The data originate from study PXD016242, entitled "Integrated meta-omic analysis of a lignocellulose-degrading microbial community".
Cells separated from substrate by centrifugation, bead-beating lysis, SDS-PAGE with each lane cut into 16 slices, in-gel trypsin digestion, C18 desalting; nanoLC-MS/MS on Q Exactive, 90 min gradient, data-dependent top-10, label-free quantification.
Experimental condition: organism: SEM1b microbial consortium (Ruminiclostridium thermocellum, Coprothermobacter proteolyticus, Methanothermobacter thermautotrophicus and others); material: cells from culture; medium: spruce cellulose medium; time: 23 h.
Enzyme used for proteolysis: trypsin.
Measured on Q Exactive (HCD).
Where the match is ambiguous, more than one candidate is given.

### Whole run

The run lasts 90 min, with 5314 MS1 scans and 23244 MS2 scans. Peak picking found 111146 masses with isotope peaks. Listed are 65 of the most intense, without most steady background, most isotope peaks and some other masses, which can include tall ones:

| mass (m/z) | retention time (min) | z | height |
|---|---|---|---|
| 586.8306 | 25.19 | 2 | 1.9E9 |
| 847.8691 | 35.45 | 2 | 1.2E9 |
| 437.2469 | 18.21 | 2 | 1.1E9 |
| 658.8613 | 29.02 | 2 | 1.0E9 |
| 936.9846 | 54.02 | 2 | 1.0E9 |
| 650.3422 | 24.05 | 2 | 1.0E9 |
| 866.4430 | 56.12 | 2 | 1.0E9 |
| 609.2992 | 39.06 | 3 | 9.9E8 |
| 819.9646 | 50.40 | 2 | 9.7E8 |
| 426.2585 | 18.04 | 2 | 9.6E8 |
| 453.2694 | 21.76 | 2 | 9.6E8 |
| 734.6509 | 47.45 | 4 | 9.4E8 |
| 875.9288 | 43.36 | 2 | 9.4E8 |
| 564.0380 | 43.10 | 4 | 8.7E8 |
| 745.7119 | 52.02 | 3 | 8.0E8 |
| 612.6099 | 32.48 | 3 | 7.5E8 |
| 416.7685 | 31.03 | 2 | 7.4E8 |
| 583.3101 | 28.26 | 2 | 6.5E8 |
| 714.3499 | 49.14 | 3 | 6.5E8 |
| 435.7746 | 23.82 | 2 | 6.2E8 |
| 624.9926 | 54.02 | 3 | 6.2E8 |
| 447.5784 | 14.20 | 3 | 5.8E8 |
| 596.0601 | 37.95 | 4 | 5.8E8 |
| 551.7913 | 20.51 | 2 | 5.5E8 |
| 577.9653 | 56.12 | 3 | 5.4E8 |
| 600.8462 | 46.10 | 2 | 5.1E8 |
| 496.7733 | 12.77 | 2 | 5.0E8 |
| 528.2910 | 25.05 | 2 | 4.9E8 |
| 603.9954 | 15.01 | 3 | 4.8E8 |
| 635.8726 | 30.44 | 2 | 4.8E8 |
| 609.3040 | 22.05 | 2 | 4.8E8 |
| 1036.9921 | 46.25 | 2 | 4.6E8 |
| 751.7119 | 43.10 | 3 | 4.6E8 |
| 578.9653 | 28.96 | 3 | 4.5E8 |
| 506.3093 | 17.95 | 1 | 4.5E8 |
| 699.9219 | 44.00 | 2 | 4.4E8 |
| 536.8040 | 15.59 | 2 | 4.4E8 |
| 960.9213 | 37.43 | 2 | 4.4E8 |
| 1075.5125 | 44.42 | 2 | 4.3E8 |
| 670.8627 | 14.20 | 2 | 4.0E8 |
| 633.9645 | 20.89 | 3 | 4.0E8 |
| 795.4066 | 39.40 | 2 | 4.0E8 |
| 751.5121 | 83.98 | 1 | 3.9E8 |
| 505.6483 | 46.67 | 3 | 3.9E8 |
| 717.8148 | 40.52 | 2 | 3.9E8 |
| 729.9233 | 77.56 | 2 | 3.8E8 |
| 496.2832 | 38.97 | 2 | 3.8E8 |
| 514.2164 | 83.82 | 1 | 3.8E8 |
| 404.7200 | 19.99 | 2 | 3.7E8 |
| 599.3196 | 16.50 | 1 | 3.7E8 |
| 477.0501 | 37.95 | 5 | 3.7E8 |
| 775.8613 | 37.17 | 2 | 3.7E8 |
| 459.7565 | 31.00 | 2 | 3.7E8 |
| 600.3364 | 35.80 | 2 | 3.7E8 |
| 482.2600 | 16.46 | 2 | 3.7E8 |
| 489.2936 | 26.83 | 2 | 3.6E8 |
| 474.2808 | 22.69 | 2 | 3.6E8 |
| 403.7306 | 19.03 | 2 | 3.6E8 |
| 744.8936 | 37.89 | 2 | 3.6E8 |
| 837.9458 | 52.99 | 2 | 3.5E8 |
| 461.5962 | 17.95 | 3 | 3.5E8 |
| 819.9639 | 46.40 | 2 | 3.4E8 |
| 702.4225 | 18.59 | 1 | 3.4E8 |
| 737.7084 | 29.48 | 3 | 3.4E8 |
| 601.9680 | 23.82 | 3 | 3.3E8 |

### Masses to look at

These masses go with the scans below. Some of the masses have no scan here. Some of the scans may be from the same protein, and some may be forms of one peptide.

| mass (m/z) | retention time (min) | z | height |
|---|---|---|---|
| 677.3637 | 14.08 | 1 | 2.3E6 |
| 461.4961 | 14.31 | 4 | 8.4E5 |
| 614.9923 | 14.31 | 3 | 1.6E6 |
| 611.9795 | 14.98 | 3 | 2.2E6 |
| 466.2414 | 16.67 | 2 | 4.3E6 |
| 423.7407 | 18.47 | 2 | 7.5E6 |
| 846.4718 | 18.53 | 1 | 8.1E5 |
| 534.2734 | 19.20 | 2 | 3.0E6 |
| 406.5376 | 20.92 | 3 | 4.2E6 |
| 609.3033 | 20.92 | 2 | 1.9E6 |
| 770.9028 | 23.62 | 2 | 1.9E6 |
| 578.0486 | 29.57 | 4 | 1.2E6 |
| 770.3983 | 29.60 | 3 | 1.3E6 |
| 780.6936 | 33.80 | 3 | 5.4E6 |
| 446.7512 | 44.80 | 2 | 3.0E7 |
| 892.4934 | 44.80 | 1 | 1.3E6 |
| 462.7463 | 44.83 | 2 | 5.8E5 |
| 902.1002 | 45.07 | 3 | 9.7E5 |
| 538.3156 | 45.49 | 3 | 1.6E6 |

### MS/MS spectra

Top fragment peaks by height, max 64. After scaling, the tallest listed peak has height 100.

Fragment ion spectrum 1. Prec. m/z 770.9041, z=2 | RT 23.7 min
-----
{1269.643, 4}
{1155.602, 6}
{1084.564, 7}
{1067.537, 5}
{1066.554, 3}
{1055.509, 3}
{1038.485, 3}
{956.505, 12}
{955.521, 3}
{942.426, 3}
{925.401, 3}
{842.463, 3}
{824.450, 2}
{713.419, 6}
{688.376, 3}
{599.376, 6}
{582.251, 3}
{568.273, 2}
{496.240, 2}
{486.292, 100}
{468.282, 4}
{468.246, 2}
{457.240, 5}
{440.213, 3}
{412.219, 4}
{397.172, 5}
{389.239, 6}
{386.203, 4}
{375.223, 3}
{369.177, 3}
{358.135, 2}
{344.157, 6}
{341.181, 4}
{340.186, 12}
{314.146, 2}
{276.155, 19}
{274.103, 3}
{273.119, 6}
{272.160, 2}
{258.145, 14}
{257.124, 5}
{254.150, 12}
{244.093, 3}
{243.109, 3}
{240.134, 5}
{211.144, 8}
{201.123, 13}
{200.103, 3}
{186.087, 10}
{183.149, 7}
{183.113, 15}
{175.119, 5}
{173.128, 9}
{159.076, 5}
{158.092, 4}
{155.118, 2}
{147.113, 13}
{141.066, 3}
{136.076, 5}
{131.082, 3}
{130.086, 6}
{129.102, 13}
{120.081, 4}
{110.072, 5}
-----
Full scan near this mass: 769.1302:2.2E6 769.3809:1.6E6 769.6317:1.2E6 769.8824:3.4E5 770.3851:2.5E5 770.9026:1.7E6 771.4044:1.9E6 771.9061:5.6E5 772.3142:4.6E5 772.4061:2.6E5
Explained peaks: 147.11 y1+ +K; 276.16 y2+ +E; 389.24 y3+ +L; 486.29 y4+ +P; 599.38 y5+ +I; 713.42 y6+ +N; 842.46 y7+ +Q[Deamidated]; 956.51 y8+ +N; 1084.56 y9+ +Q; 1155.60 y10+ +A; 1269.64 y11+ +N; 201.12 b2+ +LS; 272.16 b3+ +A; 386.20 b4+ +N; 457.24 b5+ +A; 942.43 b9+; 1055.51 b10+ +I; 129.10 y1-H2O+; 130.09 y1-NH3+; 258.15 y2-H2O+; 468.28 y4-H2O+; 824.45 y7-H2O+; 1066.55 y9-H2O+; 1067.54 y9-NH3+; 183.11 b2-H2O+; 254.15 b3-H2O+; 369.18 b4-NH3+; 440.21 b5-NH3+; 568.27 b6-NH3+; 925.40 b9-NH3+; 1038.49 b10-NH3+; 173.13 a2+; 131.08 int. SA-CO; 141.07 int. SA-H2O; 158.09 int. AN-CO; 159.08 int. SA; 183.15 int. IP-CO; 186.09 int. AN; 200.10 int. AQ; 211.14 int. IP; 243.11 int. QN; 244.09 int. NQ[Deamidated]; 257.12 int. ANA; 273.12 int. SAN; 314.15 int. NAQ; 340.19 int. PLE; 344.16 int. SANA; 358.14 int. NQ[Deamidated]N
Peptide matches:
1. LSANAQNQ[Deamidated]NIPLEK: very likely
2. LSANAQN[Deamidated]QNIPLEK: long shot
These differ only in where the modification sits.

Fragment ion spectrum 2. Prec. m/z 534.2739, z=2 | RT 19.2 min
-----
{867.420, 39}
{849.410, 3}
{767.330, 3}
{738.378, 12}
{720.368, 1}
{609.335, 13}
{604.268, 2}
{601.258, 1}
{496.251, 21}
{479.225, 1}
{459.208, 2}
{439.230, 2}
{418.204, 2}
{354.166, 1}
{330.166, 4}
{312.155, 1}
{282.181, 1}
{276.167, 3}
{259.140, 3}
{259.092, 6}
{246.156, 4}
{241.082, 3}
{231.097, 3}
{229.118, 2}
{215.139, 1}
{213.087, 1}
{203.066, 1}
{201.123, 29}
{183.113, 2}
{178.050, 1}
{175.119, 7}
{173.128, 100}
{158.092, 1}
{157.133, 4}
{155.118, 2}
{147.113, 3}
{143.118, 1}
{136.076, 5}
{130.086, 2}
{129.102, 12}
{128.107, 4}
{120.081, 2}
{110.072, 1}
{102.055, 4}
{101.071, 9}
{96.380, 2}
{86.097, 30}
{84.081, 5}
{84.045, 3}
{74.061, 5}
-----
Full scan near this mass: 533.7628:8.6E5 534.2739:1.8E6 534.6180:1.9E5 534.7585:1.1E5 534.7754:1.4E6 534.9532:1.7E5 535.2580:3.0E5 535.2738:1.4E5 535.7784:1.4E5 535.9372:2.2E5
Explained peaks: 175.12 y1+ +R; 276.17 y2+ +T; 439.23 y3+ +Y; 496.25 y4+ +G; 609.34 y5+ +I; 738.38 y6+ +E; 867.42 y7+ +E; 201.12 b2+ +TV; 330.17 b3+ +E; 459.21 b4+ +E; 158.09 y1-NH3+; 259.14 y2-NH3+; 479.23 y4-NH3+; 720.37 y6-H2O+; 849.41 y7-H2O+; 183.11 b2-H2O+; 312.16 b3-H2O+; 74.06 a1+; 173.13 a2+; 229.12 int. VE; 231.10 int. EE-CO; 241.08 int. EE-H2O; 259.09 int. EE; 84.05 imm. E-H2O; 86.10 imm. L/I; 102.06 imm. E; 136.08 imm. Y
Peptide matches:
1. TVEEIGYTR: near certain

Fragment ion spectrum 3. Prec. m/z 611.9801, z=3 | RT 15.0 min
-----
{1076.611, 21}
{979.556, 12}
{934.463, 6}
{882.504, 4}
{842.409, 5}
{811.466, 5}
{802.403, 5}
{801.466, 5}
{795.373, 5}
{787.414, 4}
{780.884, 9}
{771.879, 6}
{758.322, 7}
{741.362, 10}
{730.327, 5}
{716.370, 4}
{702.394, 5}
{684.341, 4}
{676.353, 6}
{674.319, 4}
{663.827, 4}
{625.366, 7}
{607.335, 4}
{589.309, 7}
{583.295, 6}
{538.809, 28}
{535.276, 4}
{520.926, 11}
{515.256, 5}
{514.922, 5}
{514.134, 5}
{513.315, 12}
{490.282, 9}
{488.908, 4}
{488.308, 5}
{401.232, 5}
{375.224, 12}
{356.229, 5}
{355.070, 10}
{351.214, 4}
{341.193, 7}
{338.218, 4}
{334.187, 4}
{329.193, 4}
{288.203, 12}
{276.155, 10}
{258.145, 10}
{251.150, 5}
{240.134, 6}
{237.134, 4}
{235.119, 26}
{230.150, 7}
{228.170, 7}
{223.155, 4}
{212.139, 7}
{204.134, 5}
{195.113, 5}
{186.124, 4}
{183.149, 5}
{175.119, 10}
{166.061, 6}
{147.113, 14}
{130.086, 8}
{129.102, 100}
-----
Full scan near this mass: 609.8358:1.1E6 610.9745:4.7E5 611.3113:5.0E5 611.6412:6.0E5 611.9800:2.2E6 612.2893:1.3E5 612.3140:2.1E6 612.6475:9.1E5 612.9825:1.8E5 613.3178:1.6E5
Explained peaks: 147.11 y1+ +K; 276.16 y2+ +E; 375.22 y3+ +V; 488.31 y4+ +I; 625.37 y5+ +H; 811.47 y7+ +SV; 882.50 y8+ +A; 979.56 y9+ +P; 490.28 y9++; 1076.61 y10+ +P; 538.81 y10++; 607.34 y11++ +H; 228.17 b2+ +KV; 356.23 b3+ +Q; 758.32 b6+ +NC[Trioxidation]H; 129.10 y1-H2O+; 130.09 y1-NH3+; 258.15 y2-H2O+; 674.32 y12-NH3++; 795.37 y14-NH3++; 338.22 b3-H2O+; 730.33 a6+; 589.31 int. PPASVH
Peptide matches:
1. KVQNC[Trioxidation]HPPASVHIVEK: very likely

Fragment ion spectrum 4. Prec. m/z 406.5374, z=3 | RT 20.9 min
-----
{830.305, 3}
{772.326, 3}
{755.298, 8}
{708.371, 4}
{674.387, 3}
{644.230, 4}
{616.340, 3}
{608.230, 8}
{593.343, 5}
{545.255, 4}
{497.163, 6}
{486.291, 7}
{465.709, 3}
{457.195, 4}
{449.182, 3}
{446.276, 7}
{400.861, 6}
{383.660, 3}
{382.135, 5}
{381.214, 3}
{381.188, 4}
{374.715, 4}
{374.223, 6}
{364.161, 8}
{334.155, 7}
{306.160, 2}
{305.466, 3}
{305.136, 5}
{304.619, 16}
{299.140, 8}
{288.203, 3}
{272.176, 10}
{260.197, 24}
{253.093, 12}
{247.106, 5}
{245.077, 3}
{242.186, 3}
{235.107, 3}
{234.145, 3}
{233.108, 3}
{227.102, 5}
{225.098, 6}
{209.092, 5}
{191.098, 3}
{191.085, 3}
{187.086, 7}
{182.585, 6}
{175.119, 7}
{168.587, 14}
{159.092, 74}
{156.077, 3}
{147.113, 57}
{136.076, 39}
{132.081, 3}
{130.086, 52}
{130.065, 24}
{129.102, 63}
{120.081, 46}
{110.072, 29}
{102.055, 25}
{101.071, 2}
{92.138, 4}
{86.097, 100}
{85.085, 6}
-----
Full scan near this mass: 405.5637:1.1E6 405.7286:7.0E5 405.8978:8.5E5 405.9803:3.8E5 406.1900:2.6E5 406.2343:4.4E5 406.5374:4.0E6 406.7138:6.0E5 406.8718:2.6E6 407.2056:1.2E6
Explained peaks: 147.11 y1+ +K; 260.20 y2+ +I; 446.28 y3+ +W; 593.34 y4+ +F; 708.37 y5+ +D; 545.26 y8++ +DHE; 381.19 b3+ +KDH; 191.10 b3++; 772.33 b6+ +EDF; 129.10 y1-H2O+; 130.09 y1-NH3+; 242.19 y2-H2O+; 227.10 b2-NH3+; 364.16 b3-NH3+; 182.59 b3-NH3++; 247.11 b4-NH3++; 608.23 b5-NH3+; 304.62 b5-NH3++; 755.30 b6-NH3+; 400.86 prec-NH3+++; 225.10 int. DH-CO; 245.08 int. ED; 253.09 int. DH; 306.16 int. FW-CO; 334.16 int. FW; 382.14 int. DHE; 449.18 int. DFW; 497.16 int. DHED; 86.10 imm. L/I; 102.06 imm. E; 110.07 imm. H; 120.08 imm. F; 159.09 imm. W
Peptide matches:
1. KDHEDFWIK: near certain

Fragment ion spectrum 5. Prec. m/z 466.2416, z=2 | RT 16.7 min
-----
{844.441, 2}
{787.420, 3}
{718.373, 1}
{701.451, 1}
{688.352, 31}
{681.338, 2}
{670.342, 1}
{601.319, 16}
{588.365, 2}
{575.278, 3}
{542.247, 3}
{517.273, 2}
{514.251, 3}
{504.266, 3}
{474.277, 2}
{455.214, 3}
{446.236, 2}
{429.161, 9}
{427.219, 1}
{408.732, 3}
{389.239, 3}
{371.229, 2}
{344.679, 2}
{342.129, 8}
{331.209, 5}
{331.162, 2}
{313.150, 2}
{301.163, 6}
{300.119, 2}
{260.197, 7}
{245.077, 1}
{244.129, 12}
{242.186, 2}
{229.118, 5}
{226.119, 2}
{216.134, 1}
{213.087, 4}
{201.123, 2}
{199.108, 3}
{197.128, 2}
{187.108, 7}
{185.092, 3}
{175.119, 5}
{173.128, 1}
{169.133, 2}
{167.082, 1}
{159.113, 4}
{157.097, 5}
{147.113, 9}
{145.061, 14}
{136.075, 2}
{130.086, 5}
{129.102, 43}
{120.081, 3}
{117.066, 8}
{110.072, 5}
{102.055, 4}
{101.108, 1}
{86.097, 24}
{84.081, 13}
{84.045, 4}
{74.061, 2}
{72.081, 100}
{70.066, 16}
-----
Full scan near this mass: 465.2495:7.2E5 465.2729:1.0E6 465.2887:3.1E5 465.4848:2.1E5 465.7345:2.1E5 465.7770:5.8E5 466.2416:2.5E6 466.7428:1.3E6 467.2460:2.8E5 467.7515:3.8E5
Explained peaks: no ion series assigned
Peptide matches: none found

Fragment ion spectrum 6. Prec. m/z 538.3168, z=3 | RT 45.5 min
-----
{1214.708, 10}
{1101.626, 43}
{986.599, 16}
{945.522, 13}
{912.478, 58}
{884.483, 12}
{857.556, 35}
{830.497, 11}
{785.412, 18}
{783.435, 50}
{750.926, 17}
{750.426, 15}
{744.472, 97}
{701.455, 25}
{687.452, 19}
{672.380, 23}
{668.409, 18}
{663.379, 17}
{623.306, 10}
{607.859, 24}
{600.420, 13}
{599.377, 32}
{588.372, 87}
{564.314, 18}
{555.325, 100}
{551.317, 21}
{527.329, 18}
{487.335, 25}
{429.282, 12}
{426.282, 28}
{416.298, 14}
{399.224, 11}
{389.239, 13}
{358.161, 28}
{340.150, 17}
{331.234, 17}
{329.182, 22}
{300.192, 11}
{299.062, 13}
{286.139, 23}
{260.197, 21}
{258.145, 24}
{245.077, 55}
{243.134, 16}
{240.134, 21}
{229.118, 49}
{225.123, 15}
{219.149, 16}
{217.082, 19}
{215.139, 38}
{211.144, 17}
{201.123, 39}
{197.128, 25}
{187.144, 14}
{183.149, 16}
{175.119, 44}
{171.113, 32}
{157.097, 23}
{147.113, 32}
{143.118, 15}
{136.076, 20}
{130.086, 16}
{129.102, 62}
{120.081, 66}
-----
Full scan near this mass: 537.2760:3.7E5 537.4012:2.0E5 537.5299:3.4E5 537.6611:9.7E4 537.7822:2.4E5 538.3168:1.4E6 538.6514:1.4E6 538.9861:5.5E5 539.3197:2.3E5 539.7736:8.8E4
Explained peaks: 147.11 y1+ +K; 260.20 y2+ +L; 331.23 y3+ +A; 588.37 y6+ +GSL; 701.46 y7+ +L; 830.50 y8+ +E; 945.52 y9+ +D; 672.38 y13++; 426.28 b4+; 555.33 b5+ +E; 668.41 b6+ +I; 783.44 b7+ +D; 912.48 b8+ +E; 129.10 y1-H2O+; 130.09 y1-NH3+; 527.33 a5+; 884.48 a8+; 240.13 int. LGS-H2O; 258.15 int. LGS; 286.14 int. GVE; 329.18 int. GSLA; 340.15 int. EID-H2O; 358.16 int. EID; 399.22 int. LGVE
Peptide matches:
1. RLGVEIDELGSLALK: near certain

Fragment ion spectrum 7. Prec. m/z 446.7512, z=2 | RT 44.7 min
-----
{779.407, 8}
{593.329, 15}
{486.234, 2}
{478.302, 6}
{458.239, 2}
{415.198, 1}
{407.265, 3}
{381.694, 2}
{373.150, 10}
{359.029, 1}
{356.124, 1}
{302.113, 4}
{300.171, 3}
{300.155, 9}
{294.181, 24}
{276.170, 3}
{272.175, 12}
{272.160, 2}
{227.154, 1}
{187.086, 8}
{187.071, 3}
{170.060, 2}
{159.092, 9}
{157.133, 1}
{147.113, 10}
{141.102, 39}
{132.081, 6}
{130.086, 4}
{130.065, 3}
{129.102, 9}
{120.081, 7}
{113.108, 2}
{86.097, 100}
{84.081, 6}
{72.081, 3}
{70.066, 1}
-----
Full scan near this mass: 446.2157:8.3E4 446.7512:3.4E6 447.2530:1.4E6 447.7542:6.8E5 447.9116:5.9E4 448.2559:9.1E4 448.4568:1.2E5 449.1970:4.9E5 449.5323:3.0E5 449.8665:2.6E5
Explained peaks: 147.11 y1+ +K; 294.18 y2+ +F; 407.27 y3+ +I; 478.30 y4+ +A; 593.33 y5+ +D; 779.41 y6+ +W; 300.17 b2+ +LW; 415.20 b3+ +D; 486.23 b4+ +A; 129.10 y1-H2O+; 130.09 y1-NH3+; 276.17 y2-H2O+; 381.69 y6-NH3++; 272.18 a2+; 458.24 a4+; 187.07 int. DA; 300.16 int. DAI; 302.11 int. WD; 373.15 int. WDA; 84.08 imm. K-NH3; 86.10 imm. L/I; 120.08 imm. F; 159.09 imm. W
Peptide matches:
1. LWDAIFK: near certain

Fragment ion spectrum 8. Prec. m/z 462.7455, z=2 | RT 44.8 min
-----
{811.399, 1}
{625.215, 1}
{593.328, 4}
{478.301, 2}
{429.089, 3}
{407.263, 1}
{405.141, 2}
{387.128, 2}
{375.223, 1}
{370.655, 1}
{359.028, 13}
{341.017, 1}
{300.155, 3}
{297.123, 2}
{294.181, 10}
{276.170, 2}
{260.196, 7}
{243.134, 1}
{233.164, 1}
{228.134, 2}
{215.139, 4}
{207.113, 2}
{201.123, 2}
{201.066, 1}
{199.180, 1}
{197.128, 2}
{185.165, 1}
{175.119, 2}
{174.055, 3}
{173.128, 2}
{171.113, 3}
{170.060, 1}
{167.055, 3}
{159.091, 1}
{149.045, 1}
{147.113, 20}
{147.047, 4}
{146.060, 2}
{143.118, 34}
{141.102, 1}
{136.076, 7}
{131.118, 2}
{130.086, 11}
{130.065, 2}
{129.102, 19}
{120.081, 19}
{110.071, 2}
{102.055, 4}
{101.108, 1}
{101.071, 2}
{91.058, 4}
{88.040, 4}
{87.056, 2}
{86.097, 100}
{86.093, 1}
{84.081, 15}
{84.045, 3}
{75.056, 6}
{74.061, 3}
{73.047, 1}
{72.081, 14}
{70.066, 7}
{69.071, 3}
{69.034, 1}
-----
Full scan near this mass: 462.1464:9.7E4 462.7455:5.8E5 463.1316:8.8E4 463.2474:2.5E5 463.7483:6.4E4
Against scan 7, the neutral mass is about 31.99 Da heavier. Recurring here: that scan's y1+, y2+, y3+, y4+ and y5+. Moved by the same mass: that scan's y6+ to 811.40.
Explained peaks: 147.11 y1+ +K; 294.18 y2+ +F; 407.26 y3+ +I; 478.30 y4+ +A; 593.33 y5+ +D; 811.40 y6+ +W[Dioxidation]; 129.10 y1-H2O+; 130.09 y1-NH3+; 276.17 y2-H2O+; 300.16 int. DAI; 405.14 int. W[Dioxidation]DA; 84.08 imm. K-NH3; 86.10 imm. L/I; 88.04 imm. D; 101.11 imm. K; 120.08 imm. F; 159.09 imm. W
Peptide matches:
1. LW[Dioxidation]DAIFK: very likely

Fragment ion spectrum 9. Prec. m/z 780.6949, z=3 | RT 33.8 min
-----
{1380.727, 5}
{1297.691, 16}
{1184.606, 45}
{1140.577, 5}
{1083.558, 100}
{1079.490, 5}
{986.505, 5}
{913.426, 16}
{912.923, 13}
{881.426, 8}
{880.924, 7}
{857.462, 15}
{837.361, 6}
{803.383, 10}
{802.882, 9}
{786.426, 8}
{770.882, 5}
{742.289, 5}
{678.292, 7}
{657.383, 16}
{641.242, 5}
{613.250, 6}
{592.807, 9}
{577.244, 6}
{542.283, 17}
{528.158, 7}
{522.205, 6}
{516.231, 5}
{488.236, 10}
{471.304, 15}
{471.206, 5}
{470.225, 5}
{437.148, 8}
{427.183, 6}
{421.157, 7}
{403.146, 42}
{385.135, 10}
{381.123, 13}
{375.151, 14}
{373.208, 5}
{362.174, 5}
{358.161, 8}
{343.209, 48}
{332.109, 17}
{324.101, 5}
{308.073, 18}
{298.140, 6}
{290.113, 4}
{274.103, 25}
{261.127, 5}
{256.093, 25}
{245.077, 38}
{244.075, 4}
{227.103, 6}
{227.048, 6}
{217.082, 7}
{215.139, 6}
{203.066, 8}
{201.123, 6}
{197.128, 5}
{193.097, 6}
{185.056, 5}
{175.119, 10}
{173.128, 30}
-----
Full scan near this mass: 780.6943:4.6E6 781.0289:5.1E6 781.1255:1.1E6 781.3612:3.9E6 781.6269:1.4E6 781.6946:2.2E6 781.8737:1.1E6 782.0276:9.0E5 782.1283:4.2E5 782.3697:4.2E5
Explained peaks: 175.12 y1+ +R; 343.21 y3+ +PA; 471.30 y4+ +K; 657.38 y5+ +W; 786.43 y6+ +E; 857.46 y7+ +A; 986.51 y8+ +E; 1083.56 y9+ +P; 542.28 y9++; 1184.61 y10+ +T; 592.81 y10++; 1297.69 y11+ +I; 802.88 y13++ +C[Carbamidomethyl]M[Oxidation]; 912.92 y15++ +GY; 274.10 b3+ +ASD; 403.15 b4+ +E; 516.23 b5+ +I; 1380.73 y12-CH4SO+; 770.88 y13-CH4SO++; 880.92 y15-CH4SO++; 256.09 b3-H2O+; 385.14 b4-H2O+; 375.15 a4+; 488.24 a5+; 185.06 int. SD-H2O; 197.13 int. IT-H2O; 203.07 int. SD; 215.14 int. IT; 217.08 int. DE-CO; 227.10 int. PE; 245.08 int. DE; 261.13 int. M[Oxidation]I; 298.14 int. PEA; 308.07 int. C[Carbamidomethyl]M[Oxidation]; 324.10 int. YC[Carbamidomethyl]; 332.11 int. SDE; 358.16 int. DEI; 362.17 int. M[Oxidation]IT; 381.12 int. GYC[Carbamidomethyl]; 421.16 int. C[Carbamidomethyl]M[Oxidation]I; 427.18 int. PEAE; 522.21 int. C[Carbamidomethyl]M[Oxidation]IT; 528.16 int. GYC[Carbamidomethyl]M[Oxidation]; 803.38 y13++ iso1; 881.43 y15-CH4SO++ iso1; 913.43 y15++ iso1
Peptide matches:
1. ASDEIGYC[Carbamidomethyl]M[Oxidation]ITPEAEWKPAR: near certain

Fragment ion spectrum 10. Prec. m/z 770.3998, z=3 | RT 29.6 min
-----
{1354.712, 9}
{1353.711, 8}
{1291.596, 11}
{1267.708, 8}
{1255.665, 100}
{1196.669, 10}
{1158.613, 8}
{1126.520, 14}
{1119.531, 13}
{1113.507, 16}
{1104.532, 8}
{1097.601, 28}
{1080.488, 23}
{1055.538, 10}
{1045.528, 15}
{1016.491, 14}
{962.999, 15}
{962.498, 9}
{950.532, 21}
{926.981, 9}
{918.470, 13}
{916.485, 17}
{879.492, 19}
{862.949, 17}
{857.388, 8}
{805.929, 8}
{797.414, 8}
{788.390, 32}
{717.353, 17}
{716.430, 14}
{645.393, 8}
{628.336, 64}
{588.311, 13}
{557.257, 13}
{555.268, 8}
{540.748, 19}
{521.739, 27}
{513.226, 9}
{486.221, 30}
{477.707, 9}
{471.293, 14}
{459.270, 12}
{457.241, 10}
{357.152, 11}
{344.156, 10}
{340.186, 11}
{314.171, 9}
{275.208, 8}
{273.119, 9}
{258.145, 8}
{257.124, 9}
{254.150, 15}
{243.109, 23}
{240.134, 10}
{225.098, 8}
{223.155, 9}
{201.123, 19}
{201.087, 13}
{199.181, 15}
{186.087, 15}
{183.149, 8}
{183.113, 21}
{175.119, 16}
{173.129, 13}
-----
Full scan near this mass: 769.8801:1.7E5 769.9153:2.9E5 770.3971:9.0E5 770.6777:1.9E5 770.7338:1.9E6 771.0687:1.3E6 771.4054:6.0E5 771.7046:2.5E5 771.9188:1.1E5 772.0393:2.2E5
Explained peaks: 175.12 y1+ +R; 459.27 y4+ +AVN; 588.31 y5+ +E; 717.35 y6+ +E; 788.39 y7+ +A; 916.49 y8+ +K; 1045.53 y9+ +E; 1158.61 y10+ +L; 1255.67 y11+ +P; 628.34 y11++; 805.93 y14++ +QNI; 862.95 y15++ +N; 926.98 y16++ +Q; 962.50 y17++ +A; 201.12 b2+ +LS; 457.24 b5+ +ANA; 797.41 y14-NH3++; 918.47 y16-NH3++; 183.11 b2-H2O+; 254.15 b3-H2O+; 173.13 a2+; 186.09 int. AN; 201.09 int. AE; 240.13 int. EK-H2O; 243.11 int. QN; 257.12 int. ANA; 258.15 int. EK; 273.12 int. SAN; 340.19 int. PLE; 344.16 int. SANA; 357.15 int. NQN; 963.00 y17++ iso1
Peptide matches:
1. LSANAQNQNIPLEKAEEAVNR: near certain

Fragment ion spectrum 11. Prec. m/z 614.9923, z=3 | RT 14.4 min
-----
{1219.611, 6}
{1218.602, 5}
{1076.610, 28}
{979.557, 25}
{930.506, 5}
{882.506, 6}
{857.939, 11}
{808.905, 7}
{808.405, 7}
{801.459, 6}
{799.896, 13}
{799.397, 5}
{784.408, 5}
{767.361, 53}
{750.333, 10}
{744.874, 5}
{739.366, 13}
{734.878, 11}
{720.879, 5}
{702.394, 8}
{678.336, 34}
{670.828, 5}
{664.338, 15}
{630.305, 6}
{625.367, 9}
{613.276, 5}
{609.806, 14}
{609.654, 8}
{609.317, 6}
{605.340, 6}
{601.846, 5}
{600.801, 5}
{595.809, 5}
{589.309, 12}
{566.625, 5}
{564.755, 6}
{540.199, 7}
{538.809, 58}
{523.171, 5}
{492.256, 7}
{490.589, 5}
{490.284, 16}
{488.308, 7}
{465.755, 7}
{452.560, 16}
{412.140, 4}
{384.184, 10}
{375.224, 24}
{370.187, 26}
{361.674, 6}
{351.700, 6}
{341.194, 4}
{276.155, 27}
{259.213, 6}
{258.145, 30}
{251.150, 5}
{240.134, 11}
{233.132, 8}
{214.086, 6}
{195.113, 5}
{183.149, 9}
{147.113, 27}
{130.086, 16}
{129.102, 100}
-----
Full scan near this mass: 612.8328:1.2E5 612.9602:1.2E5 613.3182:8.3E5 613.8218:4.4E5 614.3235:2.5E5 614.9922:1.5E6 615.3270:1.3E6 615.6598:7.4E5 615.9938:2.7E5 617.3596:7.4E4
Relative to scan 3, the neutral mass is about 9.04 Da heavier. Recurring here: that scan's y3+, y4+, y5+, y8+, y9+, y9++, y10+ and y10++. Shifted by that mass: scan 3's b6+ to 767.36.
Explained peaks: 147.11 y1+ +K; 276.16 y2+ +E; 375.22 y3+ +V; 488.31 y4+ +I; 625.37 y5+ +H; 882.51 y8+ +ASV; 979.56 y9+ +P; 490.28 y9++; 1076.61 y10+ +P; 538.81 y10++; 808.41 y14++; 857.94 y15++ +V; 630.31 b5+; 767.36 b6+ +H; 384.18 b6++; 1218.60 b11+; 609.81 b11++; 678.34 b12++ +H; 734.88 b13++ +I; 784.41 b14++ +V; 129.10 y1-H2O+; 130.09 y1-NH3+; 258.15 y2-H2O+; 799.40 y14-H2O++; 799.90 y14-NH3++; 613.28 b5-NH3+; 750.33 b6-NH3+; 600.80 b11-H2O++; 739.37 a6+; 609.32 prec-NH3+++; 195.11 int. PP; 251.15 int. HI; 412.14 int. NC[Carbamidomethyl]H; 492.26 int. PASVH; 540.20 int. QNC[Carbamidomethyl]H; 589.31 int. PPASVH; 605.34 int. PASVHI; 609.65 prec-NH3+++ iso1; 808.91 y14++ iso1; 1219.61 b11+ iso1
Peptide matches:
1. KVQNC[Carbamidomethyl]HPPASVHIVEK: near certain

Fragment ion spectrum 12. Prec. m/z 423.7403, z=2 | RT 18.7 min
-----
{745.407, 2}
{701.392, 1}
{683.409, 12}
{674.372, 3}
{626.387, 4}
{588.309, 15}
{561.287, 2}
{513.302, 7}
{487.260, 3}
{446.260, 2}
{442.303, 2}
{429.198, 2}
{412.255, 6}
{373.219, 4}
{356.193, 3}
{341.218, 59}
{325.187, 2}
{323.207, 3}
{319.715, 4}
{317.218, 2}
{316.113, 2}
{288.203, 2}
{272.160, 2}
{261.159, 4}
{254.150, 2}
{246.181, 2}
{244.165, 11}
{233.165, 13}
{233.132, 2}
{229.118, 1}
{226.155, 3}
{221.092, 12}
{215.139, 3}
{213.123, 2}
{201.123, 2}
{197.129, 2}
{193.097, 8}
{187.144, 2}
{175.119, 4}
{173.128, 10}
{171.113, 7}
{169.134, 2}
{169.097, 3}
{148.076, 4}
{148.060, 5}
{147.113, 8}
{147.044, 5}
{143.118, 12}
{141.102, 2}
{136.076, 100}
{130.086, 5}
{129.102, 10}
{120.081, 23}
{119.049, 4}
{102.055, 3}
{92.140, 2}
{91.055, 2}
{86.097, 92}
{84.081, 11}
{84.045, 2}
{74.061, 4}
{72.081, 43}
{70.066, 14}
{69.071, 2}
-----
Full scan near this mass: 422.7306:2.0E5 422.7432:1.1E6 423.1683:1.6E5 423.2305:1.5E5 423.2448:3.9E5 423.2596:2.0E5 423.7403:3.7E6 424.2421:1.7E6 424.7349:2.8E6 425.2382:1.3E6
Explained peaks: 147.11 y1+ +K; 244.17 y2+ +P; 341.22 y3+ +P; 412.26 y4+ +A; 513.30 y5+ +T; 626.39 y6+ +I; 683.41 y7+ +G; 221.09 b2+ +YG; 129.10 y1-H2O+; 130.09 y1-NH3+; 226.16 y2-H2O+; 323.21 y3-H2O+; 193.10 a2+; 141.10 int. AP-CO; 143.12 int. GI-CO; 169.10 int. AP; 171.11 int. GI; 187.14 int. IT-CO; 197.13 int. IT-H2O; 215.14 int. IT; 254.15 int. GIT-H2O; 272.16 int. GIT; 70.07 imm. P; 74.06 imm. T; 84.08 imm. K-NH3; 86.10 imm. L/I; 136.08 imm. Y
Peptide matches:
1. YGITAPPK: near certain

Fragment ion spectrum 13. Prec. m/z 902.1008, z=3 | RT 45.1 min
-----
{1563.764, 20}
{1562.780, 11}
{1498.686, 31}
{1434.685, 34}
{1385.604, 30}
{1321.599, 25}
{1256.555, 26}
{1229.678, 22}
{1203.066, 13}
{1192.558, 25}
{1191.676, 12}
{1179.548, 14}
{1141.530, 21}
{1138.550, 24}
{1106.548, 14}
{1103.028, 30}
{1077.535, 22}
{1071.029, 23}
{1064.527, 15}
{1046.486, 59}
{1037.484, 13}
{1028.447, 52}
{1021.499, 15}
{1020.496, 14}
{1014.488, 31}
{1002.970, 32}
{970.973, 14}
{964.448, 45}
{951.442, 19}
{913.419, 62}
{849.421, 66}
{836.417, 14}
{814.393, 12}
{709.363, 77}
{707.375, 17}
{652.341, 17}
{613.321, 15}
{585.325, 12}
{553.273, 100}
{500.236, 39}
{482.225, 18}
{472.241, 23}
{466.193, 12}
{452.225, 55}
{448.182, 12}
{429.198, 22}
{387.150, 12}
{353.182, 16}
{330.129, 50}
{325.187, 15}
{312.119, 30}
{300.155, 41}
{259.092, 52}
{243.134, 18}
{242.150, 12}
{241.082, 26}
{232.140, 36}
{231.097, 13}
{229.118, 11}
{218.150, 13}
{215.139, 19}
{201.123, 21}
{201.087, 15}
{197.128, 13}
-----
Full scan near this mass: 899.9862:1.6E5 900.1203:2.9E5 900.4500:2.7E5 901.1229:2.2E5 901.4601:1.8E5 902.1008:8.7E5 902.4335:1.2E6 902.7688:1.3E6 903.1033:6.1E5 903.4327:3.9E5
Explained peaks: 232.14 y2+ +GR; 452.23 y4+ +GY; 553.27 y5+ +T; 652.34 y6+ +V; 709.36 y7+ +G; 913.42 y9+ +GM[Oxidation]; 1028.45 y10+ +D; 1141.53 y11+ +I; 1256.56 y12+ +D; 1385.60 y13+ +E; 1498.69 y14+ +L; 1002.97 y19++; 1046.49 y20++ +S; 1103.03 y21++ +L; 1138.55 y22++ +A; 1203.07 y23++ +E; 300.16 b3+ +GIE; 429.20 b4+ +E; 500.24 b5+ +A; 613.32 b6+ +L; 1563.76 b15+; 849.42 y9-CH4SO+; 964.45 y10-CH4SO+; 1077.54 y11-CH4SO+; 1192.56 y12-CH4SO+; 1321.60 y13-CH4SO+; 1434.69 y14-CH4SO+; 1562.78 y15-CH4SO+; 970.97 y19-CH4SO++; 1014.49 y20-CH4SO++; 1037.48 y20-H2O++; 1071.03 y21-CH4SO++; 1106.55 y22-CH4SO++; 482.23 b5-H2O+; 472.24 a5+; 585.33 a6+; 201.09 int. EA; 201.12 int. LS; 215.14 int. IE-CO; 229.12 int. DI; 231.10 int. EE-CO; 241.08 int. EE-H2O; 243.13 int. IE; 259.09 int. EE; 312.12 int. EEA-H2O; 330.13 int. EEA
Peptide matches:
1. GIEEALSGTGYKLEDIDGM[Oxidation]GVTGYGR: near certain

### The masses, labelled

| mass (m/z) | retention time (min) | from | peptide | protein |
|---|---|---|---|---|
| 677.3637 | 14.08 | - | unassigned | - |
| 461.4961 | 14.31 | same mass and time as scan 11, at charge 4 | KVQNC[Carbamidomethyl]HPPASVHIVEK | DUF438 domain-containing protein (A3DFK8) |
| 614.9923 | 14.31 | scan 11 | KVQNC[Carbamidomethyl]HPPASVHIVEK | DUF438 domain-containing protein (A3DFK8) |
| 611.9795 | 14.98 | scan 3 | KVQNC[Trioxidation]HPPASVHIVEK | DUF438 domain-containing protein (A3DFK8) |
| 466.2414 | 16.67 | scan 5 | unassigned | - |
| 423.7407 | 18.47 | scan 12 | YGITAPPK | DUF438 domain-containing protein (A3DFK8) |
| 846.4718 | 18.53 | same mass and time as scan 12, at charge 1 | YGITAPPK | DUF438 domain-containing protein (A3DFK8) |
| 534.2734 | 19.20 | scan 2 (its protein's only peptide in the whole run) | TVEEIGYTR | metK (rests on one peptide) |
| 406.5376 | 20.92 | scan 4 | KDHEDFWIK | DUF438 domain-containing protein (A3DFK8) |
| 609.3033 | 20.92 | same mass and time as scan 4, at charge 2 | KDHEDFWIK | DUF438 domain-containing protein (A3DFK8) |
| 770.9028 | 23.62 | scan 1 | LSANAQNQ[Deamidated]NIPLEK (site uncertain) | DUF438 domain-containing protein (A3DFK8) |
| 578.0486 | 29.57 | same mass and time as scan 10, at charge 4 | LSANAQNQNIPLEKAEEAVNR | DUF438 domain-containing protein (A3DFK8) |
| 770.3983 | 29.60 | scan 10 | LSANAQNQNIPLEKAEEAVNR | DUF438 domain-containing protein (A3DFK8) |
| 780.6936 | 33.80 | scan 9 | ASDEIGYC[Carbamidomethyl]M[Oxidation]ITPEAEWKPAR | DUF438 domain-containing protein (A3DFK8) |
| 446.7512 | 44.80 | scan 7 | LWDAIFK | Aminopeptidase (A0A1H2XC62) |
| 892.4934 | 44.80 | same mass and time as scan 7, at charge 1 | LWDAIFK | Aminopeptidase (A0A1H2XC62) |
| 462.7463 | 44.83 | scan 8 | LW[Dioxidation]DAIFK | Aminopeptidase (A0A1H2XC62) |
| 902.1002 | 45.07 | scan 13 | GIEEALSGTGYKLEDIDGM[Oxidation]GVTGYGR | Methanogenesis marker 15 protein (A0A7J4MXP3) |
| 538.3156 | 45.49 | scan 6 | RLGVEIDELGSLALK | Methanogenesis marker 15 protein (A0A7J4MXP3) |

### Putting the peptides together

- Scans 1, 3, 4, 9, 10, 11 and 12: 6 peptides of DUF438 domain-containing protein (Cthe_1509, A3DFK8, Acetivibrio thermocellus). These scans cover residues 161-168, 188-208, 239-258, 332-347 and 357-365 of its 411 residues.
- Scans 6 and 13: 2 peptides of Methanogenesis marker 15 protein (HA285_07430, A0A7J4MXP3, Methanothermobacter thermautotrophicus). These scans cover residues 185-210 and 287-301 of its 412 residues.